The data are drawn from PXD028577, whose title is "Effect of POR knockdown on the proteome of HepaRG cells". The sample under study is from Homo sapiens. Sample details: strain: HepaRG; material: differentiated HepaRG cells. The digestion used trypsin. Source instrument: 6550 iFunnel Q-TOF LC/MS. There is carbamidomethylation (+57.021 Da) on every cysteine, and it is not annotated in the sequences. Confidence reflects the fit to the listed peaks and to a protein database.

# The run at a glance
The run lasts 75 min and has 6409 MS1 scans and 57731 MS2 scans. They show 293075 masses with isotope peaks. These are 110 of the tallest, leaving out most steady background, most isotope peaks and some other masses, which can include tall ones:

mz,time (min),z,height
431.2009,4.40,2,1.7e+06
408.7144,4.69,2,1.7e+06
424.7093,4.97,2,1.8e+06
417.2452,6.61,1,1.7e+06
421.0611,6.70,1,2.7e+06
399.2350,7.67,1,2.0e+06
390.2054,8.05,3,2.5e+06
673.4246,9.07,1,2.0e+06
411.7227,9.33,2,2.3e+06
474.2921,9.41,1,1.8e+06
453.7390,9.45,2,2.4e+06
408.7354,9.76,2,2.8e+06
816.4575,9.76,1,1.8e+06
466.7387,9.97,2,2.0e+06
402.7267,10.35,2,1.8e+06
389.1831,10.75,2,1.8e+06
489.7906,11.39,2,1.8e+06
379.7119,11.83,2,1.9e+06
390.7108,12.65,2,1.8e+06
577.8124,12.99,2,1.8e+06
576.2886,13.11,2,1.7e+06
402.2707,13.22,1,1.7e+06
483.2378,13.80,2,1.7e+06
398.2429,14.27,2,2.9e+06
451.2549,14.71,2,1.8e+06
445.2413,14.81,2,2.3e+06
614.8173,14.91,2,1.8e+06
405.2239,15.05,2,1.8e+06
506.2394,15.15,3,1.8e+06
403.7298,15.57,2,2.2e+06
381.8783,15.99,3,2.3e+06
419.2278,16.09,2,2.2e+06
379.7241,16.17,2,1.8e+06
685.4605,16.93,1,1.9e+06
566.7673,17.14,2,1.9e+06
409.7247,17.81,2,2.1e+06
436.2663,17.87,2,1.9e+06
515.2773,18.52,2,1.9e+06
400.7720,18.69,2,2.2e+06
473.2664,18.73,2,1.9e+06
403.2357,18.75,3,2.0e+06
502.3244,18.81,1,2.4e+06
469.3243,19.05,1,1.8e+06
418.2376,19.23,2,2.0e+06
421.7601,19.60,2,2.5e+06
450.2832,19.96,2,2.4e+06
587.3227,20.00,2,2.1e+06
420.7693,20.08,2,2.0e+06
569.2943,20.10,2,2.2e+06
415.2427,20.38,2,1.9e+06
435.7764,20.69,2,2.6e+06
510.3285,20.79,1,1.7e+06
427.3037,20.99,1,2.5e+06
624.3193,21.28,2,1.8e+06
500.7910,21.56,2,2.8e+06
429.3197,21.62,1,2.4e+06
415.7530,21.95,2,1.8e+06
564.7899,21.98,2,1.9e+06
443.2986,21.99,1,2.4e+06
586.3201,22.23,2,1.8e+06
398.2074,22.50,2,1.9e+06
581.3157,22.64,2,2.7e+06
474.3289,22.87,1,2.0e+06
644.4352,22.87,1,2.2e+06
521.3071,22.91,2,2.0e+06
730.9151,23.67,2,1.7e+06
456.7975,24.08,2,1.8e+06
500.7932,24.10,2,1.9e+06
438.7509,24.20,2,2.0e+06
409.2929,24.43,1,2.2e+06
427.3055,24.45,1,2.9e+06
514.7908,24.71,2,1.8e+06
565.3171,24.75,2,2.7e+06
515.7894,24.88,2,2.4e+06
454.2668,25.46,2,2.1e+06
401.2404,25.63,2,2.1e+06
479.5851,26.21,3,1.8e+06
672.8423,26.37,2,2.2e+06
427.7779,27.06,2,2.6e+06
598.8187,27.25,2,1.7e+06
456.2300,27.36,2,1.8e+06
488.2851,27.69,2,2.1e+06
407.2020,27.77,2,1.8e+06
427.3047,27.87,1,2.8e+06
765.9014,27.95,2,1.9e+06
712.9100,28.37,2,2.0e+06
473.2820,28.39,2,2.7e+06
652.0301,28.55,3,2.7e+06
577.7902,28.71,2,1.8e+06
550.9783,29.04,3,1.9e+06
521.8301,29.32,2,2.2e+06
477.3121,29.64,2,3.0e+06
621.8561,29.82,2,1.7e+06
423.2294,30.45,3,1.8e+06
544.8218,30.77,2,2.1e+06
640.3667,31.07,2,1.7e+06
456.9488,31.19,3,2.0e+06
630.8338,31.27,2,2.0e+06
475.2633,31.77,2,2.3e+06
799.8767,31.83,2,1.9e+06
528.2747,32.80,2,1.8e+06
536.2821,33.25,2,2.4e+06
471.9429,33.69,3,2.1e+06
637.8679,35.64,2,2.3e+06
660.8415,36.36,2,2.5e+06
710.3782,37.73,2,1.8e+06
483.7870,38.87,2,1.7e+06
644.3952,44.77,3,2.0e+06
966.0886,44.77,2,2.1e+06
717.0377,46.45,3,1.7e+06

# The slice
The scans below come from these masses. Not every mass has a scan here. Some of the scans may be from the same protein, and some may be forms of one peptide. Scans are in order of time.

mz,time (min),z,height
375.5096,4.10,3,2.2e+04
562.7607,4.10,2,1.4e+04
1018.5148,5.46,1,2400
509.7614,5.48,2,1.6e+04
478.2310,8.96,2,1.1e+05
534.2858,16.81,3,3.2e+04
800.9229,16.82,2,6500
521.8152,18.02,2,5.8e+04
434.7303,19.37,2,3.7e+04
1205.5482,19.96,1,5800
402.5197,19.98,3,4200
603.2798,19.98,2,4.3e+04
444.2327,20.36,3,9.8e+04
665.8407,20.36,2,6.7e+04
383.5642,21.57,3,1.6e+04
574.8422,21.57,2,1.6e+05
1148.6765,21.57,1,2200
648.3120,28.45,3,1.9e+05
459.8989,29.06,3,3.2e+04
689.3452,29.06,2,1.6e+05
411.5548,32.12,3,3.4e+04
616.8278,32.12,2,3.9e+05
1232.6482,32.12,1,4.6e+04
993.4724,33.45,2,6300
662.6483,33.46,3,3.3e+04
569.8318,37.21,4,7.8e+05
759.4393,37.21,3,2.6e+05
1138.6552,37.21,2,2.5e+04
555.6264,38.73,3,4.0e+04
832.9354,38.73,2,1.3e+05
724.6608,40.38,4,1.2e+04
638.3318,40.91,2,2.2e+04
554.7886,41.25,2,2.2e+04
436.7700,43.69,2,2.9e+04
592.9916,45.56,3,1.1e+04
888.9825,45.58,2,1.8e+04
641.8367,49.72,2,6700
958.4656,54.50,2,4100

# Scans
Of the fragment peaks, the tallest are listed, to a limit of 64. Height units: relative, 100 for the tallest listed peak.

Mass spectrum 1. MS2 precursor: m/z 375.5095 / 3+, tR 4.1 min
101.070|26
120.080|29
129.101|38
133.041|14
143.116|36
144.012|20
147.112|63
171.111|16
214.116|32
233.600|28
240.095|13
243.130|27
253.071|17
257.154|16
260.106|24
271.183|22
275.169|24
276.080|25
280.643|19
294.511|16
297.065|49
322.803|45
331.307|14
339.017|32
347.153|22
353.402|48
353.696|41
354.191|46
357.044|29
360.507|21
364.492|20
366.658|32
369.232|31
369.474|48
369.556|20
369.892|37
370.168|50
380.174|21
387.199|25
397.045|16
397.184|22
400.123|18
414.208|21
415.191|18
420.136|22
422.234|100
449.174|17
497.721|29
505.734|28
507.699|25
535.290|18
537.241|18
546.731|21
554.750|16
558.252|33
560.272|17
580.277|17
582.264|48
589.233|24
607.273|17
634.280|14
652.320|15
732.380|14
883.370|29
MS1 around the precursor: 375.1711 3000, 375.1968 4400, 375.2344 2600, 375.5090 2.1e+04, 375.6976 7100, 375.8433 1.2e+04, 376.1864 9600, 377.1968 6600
Ranking:
  NKGNECFQK: 0.99
Protein: Stress-induced-phosphoprotein 1 (STIP1, P31948)
Ion assignments:
101.070 Q immonium
120.080 F immonium
129.101 y1-H2O
133.041 C(cam) immonium
147.112 y1
275.169 y2
347.153 y5-H2O 2+
397.184 b4-NH3
414.208 b4
422.234 y3
505.734 y8 2+
582.264 y4

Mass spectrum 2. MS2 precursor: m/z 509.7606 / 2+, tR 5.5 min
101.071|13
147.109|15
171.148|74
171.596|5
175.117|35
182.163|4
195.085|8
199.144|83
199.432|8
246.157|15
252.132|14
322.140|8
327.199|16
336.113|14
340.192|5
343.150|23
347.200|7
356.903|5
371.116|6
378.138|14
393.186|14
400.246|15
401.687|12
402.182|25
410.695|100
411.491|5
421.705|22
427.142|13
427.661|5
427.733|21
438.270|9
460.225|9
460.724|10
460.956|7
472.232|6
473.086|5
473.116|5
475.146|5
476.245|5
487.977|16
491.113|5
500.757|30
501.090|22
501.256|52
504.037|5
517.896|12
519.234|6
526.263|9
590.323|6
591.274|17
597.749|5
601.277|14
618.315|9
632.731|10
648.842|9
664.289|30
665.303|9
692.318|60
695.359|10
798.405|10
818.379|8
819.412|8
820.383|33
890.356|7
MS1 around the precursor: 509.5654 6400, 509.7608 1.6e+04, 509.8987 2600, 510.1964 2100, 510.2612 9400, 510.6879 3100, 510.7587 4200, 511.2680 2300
Ranking:
  VVQTDETAR: 0.99
Protein: Ubiquitin-like modifier-activating enzyme 6 (UBA6, A0AVT1)
Ion assignments:
101.071 Q immonium
171.148 a2
175.117 y1
199.144 b2
246.157 y2
327.199 b3
347.200 y3
401.687 y7-H2O 2+
402.182 y7-NH3 2+
410.695 y7 2+
460.225 y8 2+
460.724 y8 2+ isotope
476.245 y4
500.757 parent-H2O 2+
501.256 parent-NH3 2+
591.274 y5
692.318 y6
820.383 y7

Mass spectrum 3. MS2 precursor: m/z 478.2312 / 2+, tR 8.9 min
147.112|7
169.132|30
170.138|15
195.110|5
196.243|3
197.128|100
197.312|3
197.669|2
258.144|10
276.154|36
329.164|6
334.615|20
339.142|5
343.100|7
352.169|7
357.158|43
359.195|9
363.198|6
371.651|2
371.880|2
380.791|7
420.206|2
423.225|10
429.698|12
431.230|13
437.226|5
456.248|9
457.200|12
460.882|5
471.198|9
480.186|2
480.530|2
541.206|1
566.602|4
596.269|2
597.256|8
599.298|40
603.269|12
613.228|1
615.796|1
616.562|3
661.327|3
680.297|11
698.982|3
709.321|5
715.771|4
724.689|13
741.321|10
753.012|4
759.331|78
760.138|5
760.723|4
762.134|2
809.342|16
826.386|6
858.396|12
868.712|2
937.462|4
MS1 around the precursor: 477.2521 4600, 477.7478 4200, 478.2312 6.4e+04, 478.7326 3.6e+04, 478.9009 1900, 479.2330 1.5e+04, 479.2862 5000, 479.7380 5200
Ranking:
  PVCPPEEK: 0.95
Protein: Glutathione S-transferase A1 (GSTA1, P08263)
Ion assignments:
147.112 y1
169.132 a2
195.110 int. PP
197.128 b2
258.144 y2-H2O
276.154 y2
329.164 a3
339.142 b3-H2O
357.158 b3
371.651 y6-NH3 2+
429.698 y7 2+
599.298 y5
680.297 b6
741.321 y6-H2O
759.331 y6
809.342 b7
858.396 y7

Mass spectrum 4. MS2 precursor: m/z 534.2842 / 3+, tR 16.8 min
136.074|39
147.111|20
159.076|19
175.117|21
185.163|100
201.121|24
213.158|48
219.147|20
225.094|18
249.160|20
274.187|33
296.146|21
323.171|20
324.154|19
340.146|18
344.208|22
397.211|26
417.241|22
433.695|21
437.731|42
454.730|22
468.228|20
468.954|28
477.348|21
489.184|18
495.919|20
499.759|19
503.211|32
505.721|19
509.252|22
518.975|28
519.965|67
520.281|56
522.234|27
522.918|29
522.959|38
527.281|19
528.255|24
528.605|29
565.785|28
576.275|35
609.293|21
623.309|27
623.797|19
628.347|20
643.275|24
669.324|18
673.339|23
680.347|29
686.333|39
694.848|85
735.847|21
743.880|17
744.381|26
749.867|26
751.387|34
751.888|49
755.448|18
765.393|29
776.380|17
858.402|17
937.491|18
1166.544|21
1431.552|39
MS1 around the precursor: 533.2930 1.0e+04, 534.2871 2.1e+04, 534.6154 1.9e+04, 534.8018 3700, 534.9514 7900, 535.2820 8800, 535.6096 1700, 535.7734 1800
Ranking:
  VLK[+43.0058]SHGQDYLVGNK: 0.85
Protein: Glutathione S-transferase A1 (GSTA1, P08263) (or a close relative)
Ion assignments:
136.074 Y immonium
147.111 y1
185.163 a2
213.158 b2
397.211 b7 2+
417.241 y4
454.730 b8 2+
528.605 parent-NH3 3+
565.785 y10 2+
609.293 y11 2+
686.333 y12-NH3 2+
694.848 y12 2+
751.387 y13 2+
751.888 y13 2+ isotope

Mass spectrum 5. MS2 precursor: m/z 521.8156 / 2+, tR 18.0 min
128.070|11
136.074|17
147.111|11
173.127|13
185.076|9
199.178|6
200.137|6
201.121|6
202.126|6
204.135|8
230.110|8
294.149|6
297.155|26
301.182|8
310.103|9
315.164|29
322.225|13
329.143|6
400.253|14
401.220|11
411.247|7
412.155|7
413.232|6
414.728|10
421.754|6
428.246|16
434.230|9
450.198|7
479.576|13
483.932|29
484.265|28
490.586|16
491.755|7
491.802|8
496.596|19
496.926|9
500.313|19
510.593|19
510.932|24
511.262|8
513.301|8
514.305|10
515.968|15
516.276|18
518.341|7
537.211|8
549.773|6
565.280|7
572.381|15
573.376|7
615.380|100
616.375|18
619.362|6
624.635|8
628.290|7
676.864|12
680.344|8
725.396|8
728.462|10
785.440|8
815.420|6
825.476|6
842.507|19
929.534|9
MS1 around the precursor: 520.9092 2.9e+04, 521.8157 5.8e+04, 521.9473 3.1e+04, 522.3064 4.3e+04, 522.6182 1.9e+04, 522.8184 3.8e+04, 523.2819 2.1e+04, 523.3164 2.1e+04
Ranking:
  ISNLPTVK[+43.0058]K: 0.80
  ISNLPTVKK[+43.0058]: 0.05
Protein: Glutathione S-transferase A1 (GSTA1, P08263) (or a close relative)
Ion assignments (first sequence):
147.111 y1
173.127 a2
201.121 b2
297.155 b3-H2O
301.182 y2-NH3
315.164 b3
400.253 y3-NH3
421.754 y7 2+
428.246 b4
500.313 y4-H2O
513.301 parent-NH3 2+
615.380 y5
728.462 y6
825.476 y7-NH3
842.507 y7
929.534 y8

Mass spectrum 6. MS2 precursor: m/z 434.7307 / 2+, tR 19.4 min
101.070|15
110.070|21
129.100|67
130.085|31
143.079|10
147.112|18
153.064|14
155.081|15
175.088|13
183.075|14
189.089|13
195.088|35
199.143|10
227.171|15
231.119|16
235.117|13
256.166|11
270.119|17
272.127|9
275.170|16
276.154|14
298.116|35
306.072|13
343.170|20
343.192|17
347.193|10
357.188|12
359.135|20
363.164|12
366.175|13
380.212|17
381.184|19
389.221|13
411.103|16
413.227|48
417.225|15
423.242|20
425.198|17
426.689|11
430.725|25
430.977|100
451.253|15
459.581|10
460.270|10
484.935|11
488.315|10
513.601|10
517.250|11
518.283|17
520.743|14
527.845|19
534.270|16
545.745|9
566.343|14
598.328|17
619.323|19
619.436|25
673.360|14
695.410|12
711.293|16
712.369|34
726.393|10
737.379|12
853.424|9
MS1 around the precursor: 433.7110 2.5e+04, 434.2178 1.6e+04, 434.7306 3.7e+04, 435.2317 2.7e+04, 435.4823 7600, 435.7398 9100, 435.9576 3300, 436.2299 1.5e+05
Ranking:
  [+43.0058]-LDHLAEK: 0.70
Protein: Alpha-actinin-4 (ACTN4, O43707) (or a close relative), if the peptide is right
Ion assignments:
110.070 H immonium
129.100 a1
130.085 y1-NH3
147.112 y1
272.127 b2
276.154 y2
347.193 y3
381.184 a3
460.270 y4
712.369 y6

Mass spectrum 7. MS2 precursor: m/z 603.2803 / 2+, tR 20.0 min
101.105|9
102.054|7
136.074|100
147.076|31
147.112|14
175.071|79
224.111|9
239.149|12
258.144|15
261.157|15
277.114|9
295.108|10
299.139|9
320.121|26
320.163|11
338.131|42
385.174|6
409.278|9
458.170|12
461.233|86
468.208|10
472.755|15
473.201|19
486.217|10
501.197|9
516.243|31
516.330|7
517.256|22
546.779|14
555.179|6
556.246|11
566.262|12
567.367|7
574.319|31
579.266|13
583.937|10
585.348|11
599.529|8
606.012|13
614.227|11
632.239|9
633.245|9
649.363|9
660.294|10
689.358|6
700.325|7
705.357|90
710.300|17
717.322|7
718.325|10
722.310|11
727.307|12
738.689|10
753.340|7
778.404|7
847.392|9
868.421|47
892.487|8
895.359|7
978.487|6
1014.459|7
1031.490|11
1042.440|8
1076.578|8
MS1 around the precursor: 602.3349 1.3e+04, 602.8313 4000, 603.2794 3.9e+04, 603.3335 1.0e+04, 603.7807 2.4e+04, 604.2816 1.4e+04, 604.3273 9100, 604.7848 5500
Ranking:
  SSYYMIGEQK: 0.99
Protein: Nicotinamide N-methyltransferase (NNMT, P40261)
Ion assignments:
102.054 E immonium
136.074 Y immonium
147.076 a2
147.112 y1
175.071 b2
258.144 y2-NH3
295.108 int. YM
320.121 b3-H2O
338.131 b3
458.170 int. YYM
461.233 y4
473.201 a4
501.197 b4
516.243 y8 2+
574.319 y5
614.227 b5-H2O
632.239 b5
705.357 y6
727.307 b6-H2O
868.421 y7
1014.459 y8-NH3
1031.490 y8

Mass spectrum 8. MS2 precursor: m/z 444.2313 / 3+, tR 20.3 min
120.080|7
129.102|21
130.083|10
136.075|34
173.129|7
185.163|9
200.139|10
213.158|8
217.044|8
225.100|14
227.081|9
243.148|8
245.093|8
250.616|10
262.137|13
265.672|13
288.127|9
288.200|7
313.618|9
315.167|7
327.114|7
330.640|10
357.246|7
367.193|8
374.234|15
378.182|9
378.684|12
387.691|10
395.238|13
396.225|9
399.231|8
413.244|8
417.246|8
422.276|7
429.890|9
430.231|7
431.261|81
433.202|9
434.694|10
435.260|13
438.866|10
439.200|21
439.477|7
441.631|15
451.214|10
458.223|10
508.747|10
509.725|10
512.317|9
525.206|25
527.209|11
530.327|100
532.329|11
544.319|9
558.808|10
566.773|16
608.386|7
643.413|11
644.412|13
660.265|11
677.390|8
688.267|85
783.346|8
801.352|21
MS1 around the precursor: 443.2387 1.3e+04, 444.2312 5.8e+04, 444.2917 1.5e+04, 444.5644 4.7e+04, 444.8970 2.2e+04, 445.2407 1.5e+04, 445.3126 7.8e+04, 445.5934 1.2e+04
Ranking:
  SHGQDYLVGNKL: 0.99
Protein: Glutathione S-transferase A1 (GSTA1, P08263) (or a close relative)
Ion assignments:
136.075 Y immonium
185.163 int. LV-CO
213.158 int. LV
225.100 b2
265.672 y5 2+
374.234 y3
399.231 int. VGNK
431.261 y4
525.206 b5
530.327 y5
643.413 y6
688.267 b6
783.346 b7-H2O
801.352 b7

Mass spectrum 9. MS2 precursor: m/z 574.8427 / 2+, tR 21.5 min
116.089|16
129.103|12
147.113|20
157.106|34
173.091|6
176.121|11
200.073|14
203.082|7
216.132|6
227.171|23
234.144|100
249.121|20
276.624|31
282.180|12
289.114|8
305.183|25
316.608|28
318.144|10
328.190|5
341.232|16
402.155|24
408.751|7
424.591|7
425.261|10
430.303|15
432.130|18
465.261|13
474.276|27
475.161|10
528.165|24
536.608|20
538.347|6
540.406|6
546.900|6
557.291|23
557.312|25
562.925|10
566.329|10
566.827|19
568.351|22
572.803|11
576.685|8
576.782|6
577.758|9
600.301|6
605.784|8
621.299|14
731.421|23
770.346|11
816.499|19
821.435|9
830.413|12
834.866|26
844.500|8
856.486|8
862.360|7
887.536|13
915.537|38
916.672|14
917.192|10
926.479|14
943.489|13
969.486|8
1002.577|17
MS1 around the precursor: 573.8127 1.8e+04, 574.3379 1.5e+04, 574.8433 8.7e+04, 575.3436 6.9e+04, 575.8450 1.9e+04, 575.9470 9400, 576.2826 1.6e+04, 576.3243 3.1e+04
Ranking:
  RAILNYIASK: 0.99
Protein: Glutathione S-transferase A1 (GSTA1, P08263) (or a close relative)
Ion assignments:
129.103 y1-H2O
147.113 y1
216.132 y2-H2O
234.144 y2
305.183 y3
341.232 b3
566.329 parent-NH3 2+
568.351 b5
731.421 b6
844.500 b7
915.537 b8
1002.577 b9

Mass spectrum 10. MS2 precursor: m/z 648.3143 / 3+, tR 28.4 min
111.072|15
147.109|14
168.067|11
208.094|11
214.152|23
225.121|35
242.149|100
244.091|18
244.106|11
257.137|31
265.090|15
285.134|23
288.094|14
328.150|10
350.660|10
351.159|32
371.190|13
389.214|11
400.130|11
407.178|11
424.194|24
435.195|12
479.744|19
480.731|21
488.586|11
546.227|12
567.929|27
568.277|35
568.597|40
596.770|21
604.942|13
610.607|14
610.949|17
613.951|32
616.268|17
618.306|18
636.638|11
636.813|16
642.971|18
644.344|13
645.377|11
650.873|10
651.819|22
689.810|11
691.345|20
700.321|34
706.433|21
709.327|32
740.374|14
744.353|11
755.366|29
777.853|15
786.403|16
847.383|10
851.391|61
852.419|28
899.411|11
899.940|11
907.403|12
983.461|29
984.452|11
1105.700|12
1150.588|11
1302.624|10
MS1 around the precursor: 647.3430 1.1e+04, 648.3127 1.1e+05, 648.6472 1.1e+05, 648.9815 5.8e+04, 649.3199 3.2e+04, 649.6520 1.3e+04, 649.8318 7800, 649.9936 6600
Ranking:
  LQFHDVAGDIFHQQCK: 0.99
Protein: Glucose-6-phosphate 1-dehydrogenase (G6PD, P11413)
Ion assignments:
214.152 a2
225.121 b2-NH3
242.149 b2
244.091 int. AGD
350.660 y5 2+
389.214 b3
424.194 y6 2+
435.195 y3
480.731 y7 2+
546.227 y4-NH3
567.929 y14 3+
651.819 y11 2+
700.321 y5
709.327 y12 2+
740.374 b6
777.853 y13 2+
847.383 y6
851.391 y14 2+
983.461 b9
1302.624 y11

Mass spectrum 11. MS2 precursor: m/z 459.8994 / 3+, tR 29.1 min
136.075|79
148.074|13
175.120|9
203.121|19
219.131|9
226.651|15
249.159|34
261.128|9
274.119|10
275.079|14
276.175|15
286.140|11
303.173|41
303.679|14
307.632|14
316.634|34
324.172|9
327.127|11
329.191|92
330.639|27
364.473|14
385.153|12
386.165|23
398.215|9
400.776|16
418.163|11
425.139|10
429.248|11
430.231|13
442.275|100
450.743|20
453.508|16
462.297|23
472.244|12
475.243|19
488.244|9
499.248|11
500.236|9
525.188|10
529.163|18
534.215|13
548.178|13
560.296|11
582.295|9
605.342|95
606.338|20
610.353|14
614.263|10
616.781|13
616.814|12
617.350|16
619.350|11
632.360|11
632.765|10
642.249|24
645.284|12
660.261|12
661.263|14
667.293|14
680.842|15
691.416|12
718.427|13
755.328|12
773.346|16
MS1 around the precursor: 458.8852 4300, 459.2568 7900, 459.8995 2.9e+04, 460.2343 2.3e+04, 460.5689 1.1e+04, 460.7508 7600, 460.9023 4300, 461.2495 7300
Ranking:
  EEQCILYLGPR: 0.99
Protein: Peptidyl-prolyl cis-trans isomerase FKBP5 (FKBP5, Q13451)
Ion assignments:
136.075 Y immonium
175.120 y1
274.119 int. CI
303.173 y5 2+
329.191 y3
442.275 y4
529.163 b4-H2O
560.296 y9 2+
605.342 y5
642.249 b5-H2O
660.261 b5
718.427 y6
755.328 b6-H2O
773.346 b6

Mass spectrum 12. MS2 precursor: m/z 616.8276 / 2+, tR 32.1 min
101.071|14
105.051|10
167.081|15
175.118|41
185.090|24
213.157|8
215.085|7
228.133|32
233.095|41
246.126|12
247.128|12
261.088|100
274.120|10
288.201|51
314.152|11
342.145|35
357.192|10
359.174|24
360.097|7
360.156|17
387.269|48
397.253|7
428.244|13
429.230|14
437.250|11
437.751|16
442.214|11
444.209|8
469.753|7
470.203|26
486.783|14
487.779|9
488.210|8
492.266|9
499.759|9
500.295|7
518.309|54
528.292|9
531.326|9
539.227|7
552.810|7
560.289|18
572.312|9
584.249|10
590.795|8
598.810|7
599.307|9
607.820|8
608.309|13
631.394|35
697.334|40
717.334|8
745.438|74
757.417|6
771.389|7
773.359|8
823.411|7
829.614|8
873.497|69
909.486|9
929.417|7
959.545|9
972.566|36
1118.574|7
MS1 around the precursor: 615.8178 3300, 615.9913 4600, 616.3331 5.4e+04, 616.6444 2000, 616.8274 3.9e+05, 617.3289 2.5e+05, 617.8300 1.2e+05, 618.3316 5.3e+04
Ranking:
  EMVQNLMVLR: 0.99
Protein: Glucose-6-phosphate 1-dehydrogenase (G6PD, P11413)
Ion assignments:
101.071 Q immonium
175.118 y1
213.157 int. VL
228.133 int. VQ
233.095 a2
261.088 b2
288.201 y2
342.145 b3-H2O
359.174 int. MVQ
360.156 b3
387.269 y3
437.250 y7 2+
470.203 b4-H2O
486.783 y8 2+
488.210 b4
500.295 y4-H2O
518.309 y4
584.249 b5-H2O
607.820 parent-H2O 2+
608.309 parent-NH3 2+
631.394 y5
697.334 b6-H2O
745.438 y6
873.497 y7
972.566 y8

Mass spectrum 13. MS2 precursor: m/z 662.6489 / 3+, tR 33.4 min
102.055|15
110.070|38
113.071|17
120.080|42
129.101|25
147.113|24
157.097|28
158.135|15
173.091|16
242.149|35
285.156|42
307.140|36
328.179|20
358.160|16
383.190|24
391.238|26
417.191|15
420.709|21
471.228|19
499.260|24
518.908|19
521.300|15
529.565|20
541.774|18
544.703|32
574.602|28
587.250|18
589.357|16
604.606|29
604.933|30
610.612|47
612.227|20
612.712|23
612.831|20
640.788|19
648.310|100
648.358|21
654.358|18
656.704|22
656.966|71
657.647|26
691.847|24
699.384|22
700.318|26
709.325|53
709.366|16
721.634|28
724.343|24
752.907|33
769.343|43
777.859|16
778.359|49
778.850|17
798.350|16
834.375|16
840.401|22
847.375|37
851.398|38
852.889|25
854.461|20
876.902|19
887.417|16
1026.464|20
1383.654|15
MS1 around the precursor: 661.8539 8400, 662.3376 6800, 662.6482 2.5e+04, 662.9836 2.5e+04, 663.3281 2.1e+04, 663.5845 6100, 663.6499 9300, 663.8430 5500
Compared with scan 10, the neutral mass is about 43.00 Da heavier. The peaks in common include that scan's y5, y12 2+, y13 2+ and y14 2+. Shifted by that mass: scan 10's b2 to 285.156, b9 to 1026.464.
Ranking:
  [+43.0058]-LQFHDVAGDIFHQQCK: 0.85
Protein: Glucose-6-phosphate 1-dehydrogenase (G6PD, P11413)
Ion assignments:
110.070 H immonium
120.080 F immonium
129.101 a1
147.113 y1
157.097 b1
285.156 b2
307.140 y2
383.190 b6-H2O 2+
417.191 y3-H2O
518.908 y13 3+
656.966 parent-NH3 3+
700.318 y5
709.325 y12 2+
769.343 y13-NH3 2+
777.859 y13 2+
840.401 b14 2+
851.398 y14 2+
1026.464 b9

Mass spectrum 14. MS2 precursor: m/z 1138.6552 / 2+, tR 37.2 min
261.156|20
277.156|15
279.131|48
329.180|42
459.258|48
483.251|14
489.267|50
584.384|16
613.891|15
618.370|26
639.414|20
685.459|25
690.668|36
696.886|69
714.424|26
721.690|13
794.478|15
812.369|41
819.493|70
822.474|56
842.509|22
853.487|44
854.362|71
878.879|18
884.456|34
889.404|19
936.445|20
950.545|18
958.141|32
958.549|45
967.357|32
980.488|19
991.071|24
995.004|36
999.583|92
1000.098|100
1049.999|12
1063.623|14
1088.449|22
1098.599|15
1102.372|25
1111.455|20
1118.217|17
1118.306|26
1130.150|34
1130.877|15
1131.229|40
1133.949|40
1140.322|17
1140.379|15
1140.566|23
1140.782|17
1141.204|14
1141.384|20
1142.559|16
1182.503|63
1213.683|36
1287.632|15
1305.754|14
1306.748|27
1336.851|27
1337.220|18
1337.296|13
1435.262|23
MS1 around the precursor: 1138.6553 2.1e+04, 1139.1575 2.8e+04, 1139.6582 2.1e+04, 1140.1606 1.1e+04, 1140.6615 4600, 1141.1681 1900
Ranking:
  IFTPLLHQIELEKPKPIPY: 0.99
Protein: Glucose-6-phosphate 1-dehydrogenase (G6PD, P11413)
Ion assignments:
261.156 b2
279.131 y2
459.258 b4
489.267 y4
714.424 y6
822.474 b7
842.509 y7
950.545 b8
991.071 b17-NH3 2+
999.583 b17 2+
1063.623 b9
1130.150 parent-NH3 2+
1213.683 y10
1305.754 b11

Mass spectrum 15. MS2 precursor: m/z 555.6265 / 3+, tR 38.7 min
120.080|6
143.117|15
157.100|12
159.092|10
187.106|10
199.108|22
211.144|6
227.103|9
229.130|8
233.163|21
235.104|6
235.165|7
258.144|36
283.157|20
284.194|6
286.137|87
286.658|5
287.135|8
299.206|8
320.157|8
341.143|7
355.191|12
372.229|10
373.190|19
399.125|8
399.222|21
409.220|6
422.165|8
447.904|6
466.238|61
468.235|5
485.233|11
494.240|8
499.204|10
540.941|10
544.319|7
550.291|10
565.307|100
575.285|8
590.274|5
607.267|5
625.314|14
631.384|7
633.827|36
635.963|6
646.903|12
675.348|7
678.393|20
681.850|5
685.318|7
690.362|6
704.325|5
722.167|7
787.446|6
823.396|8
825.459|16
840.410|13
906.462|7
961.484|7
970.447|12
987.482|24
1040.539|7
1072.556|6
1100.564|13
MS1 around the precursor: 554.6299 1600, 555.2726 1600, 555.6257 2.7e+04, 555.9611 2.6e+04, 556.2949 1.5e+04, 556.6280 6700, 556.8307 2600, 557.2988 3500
Ranking:
  DGLLPENTFIVGYAR: 0.99
Protein: Glucose-6-phosphate 1-dehydrogenase (G6PD, P11413)
Ion assignments:
120.080 F immonium
199.108 int. PE-CO
211.144 int. LP
227.103 int. PE
229.130 y2-NH3
258.144 a3
283.157 y5 2+
284.194 int. GLL
286.137 b3
320.157 int. VGY
341.143 int. PEN
399.222 b4
409.220 y3
466.238 y4
565.307 y5
625.314 b6
633.827 y11 2+
678.393 y6
681.850 y12-NH3 2+
690.362 y12 2+
823.396 b8-NH3
825.459 y7
840.410 b8
970.447 b9-NH3
987.482 b9
1040.539 y9
1100.564 b10

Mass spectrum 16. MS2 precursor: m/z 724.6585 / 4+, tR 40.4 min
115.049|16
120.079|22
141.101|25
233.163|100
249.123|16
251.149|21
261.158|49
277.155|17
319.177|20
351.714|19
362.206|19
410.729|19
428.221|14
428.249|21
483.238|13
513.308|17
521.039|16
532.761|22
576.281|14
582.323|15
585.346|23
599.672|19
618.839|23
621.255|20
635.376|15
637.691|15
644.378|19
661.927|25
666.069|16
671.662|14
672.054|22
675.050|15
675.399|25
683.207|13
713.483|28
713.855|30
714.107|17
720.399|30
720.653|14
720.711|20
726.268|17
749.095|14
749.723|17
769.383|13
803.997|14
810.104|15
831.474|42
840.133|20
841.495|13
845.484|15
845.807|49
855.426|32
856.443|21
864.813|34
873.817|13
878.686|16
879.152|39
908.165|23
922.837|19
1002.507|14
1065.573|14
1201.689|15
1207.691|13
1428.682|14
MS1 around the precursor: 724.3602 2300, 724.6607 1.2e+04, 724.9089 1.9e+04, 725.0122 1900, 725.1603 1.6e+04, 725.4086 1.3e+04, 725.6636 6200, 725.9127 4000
Ranking:
  IFTPLLHQIELEKPK[+43.0058]PIPYIYGSR: 0.30
Protein: Glucose-6-phosphate 1-dehydrogenase (G6PD, P11413), if the peptide is right
Ion assignments:
120.079 F immonium
233.163 a2
261.158 b2
319.177 y3
362.206 b3
428.221 y7 2+
618.839 y10 2+
644.378 b11-H2O 2+
720.399 parent-NH3 4+
720.653 parent-NH3 4+ isotope
845.484 y21 3+
855.426 y7
879.152 y22 3+
1065.573 y9
1207.691 b20 2+

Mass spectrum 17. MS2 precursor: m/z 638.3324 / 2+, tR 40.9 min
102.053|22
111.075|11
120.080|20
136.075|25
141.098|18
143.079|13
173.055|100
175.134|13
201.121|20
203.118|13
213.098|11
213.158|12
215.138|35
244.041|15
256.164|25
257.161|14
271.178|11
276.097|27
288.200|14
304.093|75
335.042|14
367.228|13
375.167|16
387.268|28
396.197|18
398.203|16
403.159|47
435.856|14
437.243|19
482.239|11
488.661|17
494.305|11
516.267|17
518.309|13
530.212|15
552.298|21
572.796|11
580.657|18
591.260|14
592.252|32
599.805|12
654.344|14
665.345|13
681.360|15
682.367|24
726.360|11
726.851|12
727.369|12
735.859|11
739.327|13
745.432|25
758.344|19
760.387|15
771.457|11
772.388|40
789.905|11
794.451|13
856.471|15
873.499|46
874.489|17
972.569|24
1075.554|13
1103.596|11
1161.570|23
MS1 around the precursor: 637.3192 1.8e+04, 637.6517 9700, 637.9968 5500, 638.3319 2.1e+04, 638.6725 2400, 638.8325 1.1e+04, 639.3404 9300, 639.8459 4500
Against scan 12, the neutral mass is about 43.01 Da heavier. The peaks in common include scan 12's y2, y3, y4, y6, y7, y7 2+ and y8. Moved by the same mass: that scan's b2 to 304.093, b3 to 403.159.
Ranking:
  [+43.0058]-EMVQNLMVLR: 0.90
Protein: Glucose-6-phosphate 1-dehydrogenase (G6PD, P11413)
Ion assignments:
102.053 E immonium
173.055 b1
271.178 y2-NH3
276.097 a2
288.200 y2
304.093 b2
375.167 a3
387.268 y3
403.159 b3
437.243 y7 2+
518.309 y4
552.298 y9 2+
745.432 y6
758.344 b6
856.471 y7-NH3
873.499 y7
972.569 y8
1103.596 y9

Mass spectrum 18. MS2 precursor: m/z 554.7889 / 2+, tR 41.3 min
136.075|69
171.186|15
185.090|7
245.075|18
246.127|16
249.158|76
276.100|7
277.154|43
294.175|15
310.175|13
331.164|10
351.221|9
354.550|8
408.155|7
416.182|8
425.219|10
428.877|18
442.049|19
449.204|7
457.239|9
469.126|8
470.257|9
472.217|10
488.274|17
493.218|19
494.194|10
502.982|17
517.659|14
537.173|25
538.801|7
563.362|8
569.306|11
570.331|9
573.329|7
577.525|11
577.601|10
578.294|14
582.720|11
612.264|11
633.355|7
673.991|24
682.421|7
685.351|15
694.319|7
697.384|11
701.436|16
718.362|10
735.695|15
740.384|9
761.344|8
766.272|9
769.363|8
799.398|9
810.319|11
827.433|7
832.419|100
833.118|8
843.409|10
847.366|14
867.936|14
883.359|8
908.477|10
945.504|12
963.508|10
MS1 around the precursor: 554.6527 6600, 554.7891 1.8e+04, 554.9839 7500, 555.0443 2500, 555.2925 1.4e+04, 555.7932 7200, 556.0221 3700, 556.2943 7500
Ranking:
  YIFDLFYK: 0.99
Protein: Protein BUD31 homolog (BUD31, P41223)
Ion assignments:
136.075 Y immonium
249.158 a2
277.154 b2
310.175 y2
457.239 y3
570.331 y4
685.351 y5
799.398 b6
832.419 y6
945.504 y7

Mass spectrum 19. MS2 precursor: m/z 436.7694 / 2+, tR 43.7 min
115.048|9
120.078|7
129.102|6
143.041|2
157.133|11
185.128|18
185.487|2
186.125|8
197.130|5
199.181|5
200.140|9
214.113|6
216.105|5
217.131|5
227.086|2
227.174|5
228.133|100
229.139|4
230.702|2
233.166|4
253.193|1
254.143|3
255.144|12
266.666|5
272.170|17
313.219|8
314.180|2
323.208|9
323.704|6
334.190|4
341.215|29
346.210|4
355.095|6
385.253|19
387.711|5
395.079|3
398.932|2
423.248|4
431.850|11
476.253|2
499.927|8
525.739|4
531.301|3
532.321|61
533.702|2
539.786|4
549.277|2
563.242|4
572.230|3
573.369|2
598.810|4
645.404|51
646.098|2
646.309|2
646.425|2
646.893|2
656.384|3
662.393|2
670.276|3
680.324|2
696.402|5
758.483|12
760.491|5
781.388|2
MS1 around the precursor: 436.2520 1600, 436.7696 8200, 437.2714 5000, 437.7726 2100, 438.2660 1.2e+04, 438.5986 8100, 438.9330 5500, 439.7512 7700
Ranking:
  NLIAKWK: 0.50
Protein: Protein BUD31 homolog (BUD31, P41223), if the peptide is right
Ion assignments:
129.102 y1-H2O
157.133 int. IA-CO
185.128 int. IA
199.181 int. LI-CO
200.140 a2
227.174 int. LI
228.133 b2
266.666 y4 2+
313.219 a3
323.208 y5 2+
341.215 b3
532.321 y4
645.404 y5
758.483 y6

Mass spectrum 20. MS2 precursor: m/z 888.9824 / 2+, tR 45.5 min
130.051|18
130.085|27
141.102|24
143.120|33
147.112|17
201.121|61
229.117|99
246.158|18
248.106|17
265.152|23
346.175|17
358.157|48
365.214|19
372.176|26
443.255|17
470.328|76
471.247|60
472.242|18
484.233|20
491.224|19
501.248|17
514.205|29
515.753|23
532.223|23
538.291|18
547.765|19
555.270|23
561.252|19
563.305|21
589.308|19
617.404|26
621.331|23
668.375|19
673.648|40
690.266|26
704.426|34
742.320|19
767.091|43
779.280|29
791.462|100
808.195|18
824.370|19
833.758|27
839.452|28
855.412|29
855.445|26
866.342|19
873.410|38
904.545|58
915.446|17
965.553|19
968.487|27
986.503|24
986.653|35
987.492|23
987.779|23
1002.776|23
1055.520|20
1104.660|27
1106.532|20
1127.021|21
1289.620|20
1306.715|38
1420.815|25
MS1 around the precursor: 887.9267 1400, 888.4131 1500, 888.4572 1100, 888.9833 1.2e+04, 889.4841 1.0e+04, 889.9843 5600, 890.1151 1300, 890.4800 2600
Ranking:
  VEELDSSLISSFPLLK: 0.99
Protein: Glutathione S-transferase A1 (GSTA1, P08263) (or a close relative)
Ion assignments:
130.085 y1-NH3
147.112 y1
201.121 a2
229.117 b2
358.157 b3
372.176 int. EEL
470.328 y4
471.247 b4
617.404 y5
704.426 y6
742.320 b7-H2O
791.462 y7
839.452 y15 2+
855.412 b8-H2O
873.410 b8
904.545 y8
968.487 b9-H2O
986.503 b9
1055.520 b10-H2O
1104.660 y10
1289.620 b12-H2O
1306.715 y12

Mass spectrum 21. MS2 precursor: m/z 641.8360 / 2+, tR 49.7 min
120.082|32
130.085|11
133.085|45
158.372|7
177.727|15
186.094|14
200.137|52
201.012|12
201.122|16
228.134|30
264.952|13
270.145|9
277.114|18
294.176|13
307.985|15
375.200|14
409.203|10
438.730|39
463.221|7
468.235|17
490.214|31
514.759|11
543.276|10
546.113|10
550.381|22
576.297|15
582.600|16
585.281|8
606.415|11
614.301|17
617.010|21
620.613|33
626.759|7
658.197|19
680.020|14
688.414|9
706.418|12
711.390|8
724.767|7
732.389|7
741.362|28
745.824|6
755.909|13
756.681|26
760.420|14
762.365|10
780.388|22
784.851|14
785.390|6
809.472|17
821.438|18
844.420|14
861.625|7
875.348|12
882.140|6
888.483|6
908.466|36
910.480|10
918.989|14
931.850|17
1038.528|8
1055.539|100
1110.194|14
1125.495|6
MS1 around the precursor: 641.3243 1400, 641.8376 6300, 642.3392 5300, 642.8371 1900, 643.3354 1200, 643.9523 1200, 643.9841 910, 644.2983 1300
Ranking:
  NIFSDILADFK: 0.99
Protein: 4-aminobutyrate aminotransferase, mitochondrial (ABAT, P80404)
Ion assignments:
120.082 F immonium
130.085 y1-NH3
200.137 a2
228.134 b2
294.176 y2
375.200 b3
409.203 y3
463.221 y4-NH3
576.297 y5-NH3
688.414 y6-H2O
706.418 y6
821.438 y7
908.466 y8
1038.528 y9-NH3
1055.539 y9

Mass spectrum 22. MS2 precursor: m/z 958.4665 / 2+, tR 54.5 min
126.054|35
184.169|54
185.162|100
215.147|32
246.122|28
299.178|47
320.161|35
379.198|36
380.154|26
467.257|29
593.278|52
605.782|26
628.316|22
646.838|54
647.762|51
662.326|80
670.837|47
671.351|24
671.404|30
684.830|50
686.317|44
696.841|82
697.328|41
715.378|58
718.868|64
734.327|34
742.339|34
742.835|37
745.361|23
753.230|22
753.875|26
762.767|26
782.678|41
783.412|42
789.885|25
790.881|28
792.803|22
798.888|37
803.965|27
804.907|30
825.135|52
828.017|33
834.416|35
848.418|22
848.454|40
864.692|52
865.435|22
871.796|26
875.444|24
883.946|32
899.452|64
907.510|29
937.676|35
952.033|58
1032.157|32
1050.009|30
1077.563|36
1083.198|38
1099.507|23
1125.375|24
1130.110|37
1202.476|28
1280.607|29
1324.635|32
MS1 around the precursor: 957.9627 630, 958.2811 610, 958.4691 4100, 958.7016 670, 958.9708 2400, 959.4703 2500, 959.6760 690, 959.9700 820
Ranking:
  DVMQNHLLQMLCLVAM: 0.30
Protein: Glucose-6-phosphate 1-dehydrogenase (G6PD, P11413), if the peptide is right
Ion assignments:
320.161 y3
593.278 y5
605.782 b10 2+
662.326 b11 2+
742.339 b12 2+
742.835 b12 2+ isotope
789.885 b13-H2O 2+
798.888 b13 2+
848.418 b14 2+
875.444 b15-NH3 2+
883.946 b15 2+

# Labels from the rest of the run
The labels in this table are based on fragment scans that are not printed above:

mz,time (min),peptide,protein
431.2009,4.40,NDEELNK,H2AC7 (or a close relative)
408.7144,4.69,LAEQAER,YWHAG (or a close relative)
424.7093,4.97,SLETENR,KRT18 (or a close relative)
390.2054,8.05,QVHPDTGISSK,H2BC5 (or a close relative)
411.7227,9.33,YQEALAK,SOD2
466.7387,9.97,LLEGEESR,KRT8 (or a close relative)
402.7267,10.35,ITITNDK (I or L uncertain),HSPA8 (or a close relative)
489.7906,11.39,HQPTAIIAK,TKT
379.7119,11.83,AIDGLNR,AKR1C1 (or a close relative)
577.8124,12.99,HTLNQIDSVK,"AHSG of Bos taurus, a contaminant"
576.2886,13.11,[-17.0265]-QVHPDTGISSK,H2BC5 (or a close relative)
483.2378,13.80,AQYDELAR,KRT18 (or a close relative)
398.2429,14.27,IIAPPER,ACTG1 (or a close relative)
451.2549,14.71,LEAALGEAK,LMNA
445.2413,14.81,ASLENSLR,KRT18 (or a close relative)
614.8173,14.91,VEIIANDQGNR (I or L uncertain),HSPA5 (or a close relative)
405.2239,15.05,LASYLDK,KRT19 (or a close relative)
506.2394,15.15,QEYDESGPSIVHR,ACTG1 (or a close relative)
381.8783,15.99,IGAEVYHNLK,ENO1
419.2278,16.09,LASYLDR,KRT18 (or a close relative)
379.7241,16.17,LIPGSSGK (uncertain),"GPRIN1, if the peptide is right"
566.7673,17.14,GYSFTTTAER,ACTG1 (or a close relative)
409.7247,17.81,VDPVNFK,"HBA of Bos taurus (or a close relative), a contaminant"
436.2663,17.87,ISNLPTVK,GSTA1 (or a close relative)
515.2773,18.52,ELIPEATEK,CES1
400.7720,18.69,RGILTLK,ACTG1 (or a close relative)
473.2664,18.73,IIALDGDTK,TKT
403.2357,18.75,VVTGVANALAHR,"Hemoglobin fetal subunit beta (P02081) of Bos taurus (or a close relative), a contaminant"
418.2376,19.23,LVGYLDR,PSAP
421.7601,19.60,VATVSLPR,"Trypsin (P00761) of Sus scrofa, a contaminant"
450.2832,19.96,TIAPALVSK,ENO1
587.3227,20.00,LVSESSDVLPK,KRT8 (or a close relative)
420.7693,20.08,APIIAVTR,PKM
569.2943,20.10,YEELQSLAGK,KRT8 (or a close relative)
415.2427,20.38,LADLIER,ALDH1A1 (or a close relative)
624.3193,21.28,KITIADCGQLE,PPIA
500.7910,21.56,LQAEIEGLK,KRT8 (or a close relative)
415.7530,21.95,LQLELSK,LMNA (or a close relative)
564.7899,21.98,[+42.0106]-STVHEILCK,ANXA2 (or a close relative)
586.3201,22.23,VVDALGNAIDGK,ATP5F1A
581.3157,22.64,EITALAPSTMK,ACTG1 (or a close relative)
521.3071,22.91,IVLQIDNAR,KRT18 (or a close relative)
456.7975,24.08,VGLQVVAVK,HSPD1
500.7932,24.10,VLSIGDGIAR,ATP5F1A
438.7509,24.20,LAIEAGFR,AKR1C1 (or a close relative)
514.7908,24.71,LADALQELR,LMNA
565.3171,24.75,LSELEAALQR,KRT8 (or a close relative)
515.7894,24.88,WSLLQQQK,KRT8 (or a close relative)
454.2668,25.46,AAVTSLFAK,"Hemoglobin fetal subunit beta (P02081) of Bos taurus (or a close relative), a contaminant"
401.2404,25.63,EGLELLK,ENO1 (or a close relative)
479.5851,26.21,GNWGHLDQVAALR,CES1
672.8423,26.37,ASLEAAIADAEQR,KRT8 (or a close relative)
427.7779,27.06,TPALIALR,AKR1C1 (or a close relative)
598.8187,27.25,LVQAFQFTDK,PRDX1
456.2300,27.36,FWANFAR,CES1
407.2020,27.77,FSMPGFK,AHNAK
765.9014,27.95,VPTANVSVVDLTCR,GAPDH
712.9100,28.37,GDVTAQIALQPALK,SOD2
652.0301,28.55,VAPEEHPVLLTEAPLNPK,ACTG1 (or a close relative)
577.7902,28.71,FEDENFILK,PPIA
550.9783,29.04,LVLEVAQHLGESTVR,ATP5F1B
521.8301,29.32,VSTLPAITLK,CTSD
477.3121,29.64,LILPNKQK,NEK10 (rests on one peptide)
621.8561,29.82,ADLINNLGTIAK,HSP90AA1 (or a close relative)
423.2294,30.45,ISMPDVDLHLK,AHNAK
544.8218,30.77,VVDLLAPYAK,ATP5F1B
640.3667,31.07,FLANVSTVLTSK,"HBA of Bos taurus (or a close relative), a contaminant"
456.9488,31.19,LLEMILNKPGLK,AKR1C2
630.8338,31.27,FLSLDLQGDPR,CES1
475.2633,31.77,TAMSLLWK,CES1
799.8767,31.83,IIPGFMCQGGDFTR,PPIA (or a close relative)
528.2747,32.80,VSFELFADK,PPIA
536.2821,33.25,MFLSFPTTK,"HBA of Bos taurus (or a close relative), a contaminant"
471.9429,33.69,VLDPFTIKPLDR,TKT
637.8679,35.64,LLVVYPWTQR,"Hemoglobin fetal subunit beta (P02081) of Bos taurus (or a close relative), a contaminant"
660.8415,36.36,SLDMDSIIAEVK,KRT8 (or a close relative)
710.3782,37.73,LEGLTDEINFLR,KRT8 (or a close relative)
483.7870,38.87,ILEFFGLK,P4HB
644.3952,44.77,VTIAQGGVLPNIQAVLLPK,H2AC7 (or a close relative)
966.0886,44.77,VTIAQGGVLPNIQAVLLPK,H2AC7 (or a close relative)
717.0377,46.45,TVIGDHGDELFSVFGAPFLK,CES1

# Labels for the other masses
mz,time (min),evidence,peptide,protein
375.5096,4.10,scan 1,NKGNECFQK,STIP1
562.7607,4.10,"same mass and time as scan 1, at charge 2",NKGNECFQK,STIP1
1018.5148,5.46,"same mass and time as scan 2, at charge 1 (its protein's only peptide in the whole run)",VVQTDETAR,UBA6 (rests on one peptide)
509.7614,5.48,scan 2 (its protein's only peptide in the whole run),VVQTDETAR,UBA6 (rests on one peptide)
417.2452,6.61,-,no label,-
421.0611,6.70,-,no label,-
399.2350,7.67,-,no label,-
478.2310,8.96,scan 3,PVCPPEEK,GSTA1
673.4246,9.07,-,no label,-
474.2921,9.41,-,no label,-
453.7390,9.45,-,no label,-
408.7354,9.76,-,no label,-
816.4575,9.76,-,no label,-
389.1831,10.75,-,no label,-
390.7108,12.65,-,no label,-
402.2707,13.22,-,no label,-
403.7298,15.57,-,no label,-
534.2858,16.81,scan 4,VLK[+43.0058]SHGQDYLVGNK,GSTA1 (or a close relative)
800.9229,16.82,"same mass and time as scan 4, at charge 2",VLK[+43.0058]SHGQDYLVGNK,GSTA1 (or a close relative)
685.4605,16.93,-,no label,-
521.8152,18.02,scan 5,ISNLPTVK[+43.0058]K (site uncertain),GSTA1 (or a close relative)
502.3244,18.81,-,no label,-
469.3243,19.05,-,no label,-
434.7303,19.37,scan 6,[+43.0058]-LDHLAEK (uncertain),"ACTN4 (or a close relative), if the peptide is right"
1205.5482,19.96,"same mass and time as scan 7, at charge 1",SSYYMIGEQK,NNMT
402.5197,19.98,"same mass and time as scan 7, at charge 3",SSYYMIGEQK,NNMT
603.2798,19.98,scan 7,SSYYMIGEQK,NNMT
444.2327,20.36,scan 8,SHGQDYLVGNKL,GSTA1 (or a close relative)
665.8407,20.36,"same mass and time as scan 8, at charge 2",SHGQDYLVGNKL,GSTA1 (or a close relative)
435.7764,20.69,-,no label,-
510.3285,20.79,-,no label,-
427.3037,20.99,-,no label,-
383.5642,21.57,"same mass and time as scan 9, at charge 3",RAILNYIASK,GSTA1 (or a close relative)
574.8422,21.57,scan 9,RAILNYIASK,GSTA1 (or a close relative)
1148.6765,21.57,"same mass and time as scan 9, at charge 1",RAILNYIASK,GSTA1 (or a close relative)
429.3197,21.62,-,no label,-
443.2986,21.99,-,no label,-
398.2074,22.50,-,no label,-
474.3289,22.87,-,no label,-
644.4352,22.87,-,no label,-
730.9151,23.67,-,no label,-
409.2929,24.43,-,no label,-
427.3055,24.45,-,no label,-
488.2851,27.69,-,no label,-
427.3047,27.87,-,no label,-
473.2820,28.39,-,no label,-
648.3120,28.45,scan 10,LQFHDVAGDIFHQQCK,G6PD
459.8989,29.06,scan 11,EEQCILYLGPR,FKBP5
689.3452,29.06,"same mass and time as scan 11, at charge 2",EEQCILYLGPR,FKBP5
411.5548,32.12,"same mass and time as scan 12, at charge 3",EMVQNLMVLR,G6PD
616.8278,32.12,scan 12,EMVQNLMVLR,G6PD
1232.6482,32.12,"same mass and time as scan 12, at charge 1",EMVQNLMVLR,G6PD
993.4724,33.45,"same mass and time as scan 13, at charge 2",[+43.0058]-LQFHDVAGDIFHQQCK,G6PD
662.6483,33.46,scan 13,[+43.0058]-LQFHDVAGDIFHQQCK,G6PD
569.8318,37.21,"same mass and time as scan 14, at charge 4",IFTPLLHQIELEKPKPIPY,G6PD
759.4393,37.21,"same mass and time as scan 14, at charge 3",IFTPLLHQIELEKPKPIPY,G6PD
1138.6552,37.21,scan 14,IFTPLLHQIELEKPKPIPY,G6PD
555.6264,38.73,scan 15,DGLLPENTFIVGYAR,G6PD
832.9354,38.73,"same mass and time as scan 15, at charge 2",DGLLPENTFIVGYAR,G6PD
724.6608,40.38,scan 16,IFTPLLHQIELEKPK[+43.0058]PIPYIYGSR (only a guess),"G6PD, if the peptide is right"
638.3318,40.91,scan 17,[+43.0058]-EMVQNLMVLR,G6PD
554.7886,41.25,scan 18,YIFDLFYK,BUD31
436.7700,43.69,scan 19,NLIAKWK (uncertain),"BUD31, if the peptide is right"
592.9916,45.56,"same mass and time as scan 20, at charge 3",VEELDSSLISSFPLLK,GSTA1 (or a close relative)
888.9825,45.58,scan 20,VEELDSSLISSFPLLK,GSTA1 (or a close relative)
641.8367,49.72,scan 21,NIFSDILADFK,ABAT
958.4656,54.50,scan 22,DVMQNHLLQMLCLVAM (only a guess),"G6PD, if the peptide is right"

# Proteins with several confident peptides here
- Scans 3, 4, 5, 8, 9 and 20: 6 peptides of Glutathione S-transferase A1 (GSTA1, P08263). These scans cover residues 69-78, 110-117, 139-153, 167-182 and 188-196 of its 222 residues. 5 of the peptides could also come from a close relative.
- Scans 10, 12, 13, 14, 15 and 17: 4 peptides of Glucose-6-phosphate 1-dehydrogenase (G6PD, P11413). These scans cover residues 58-72, 206-215, 371-386 and 464-482 of its 515 residues. Scans 16 and 22 may belong here too.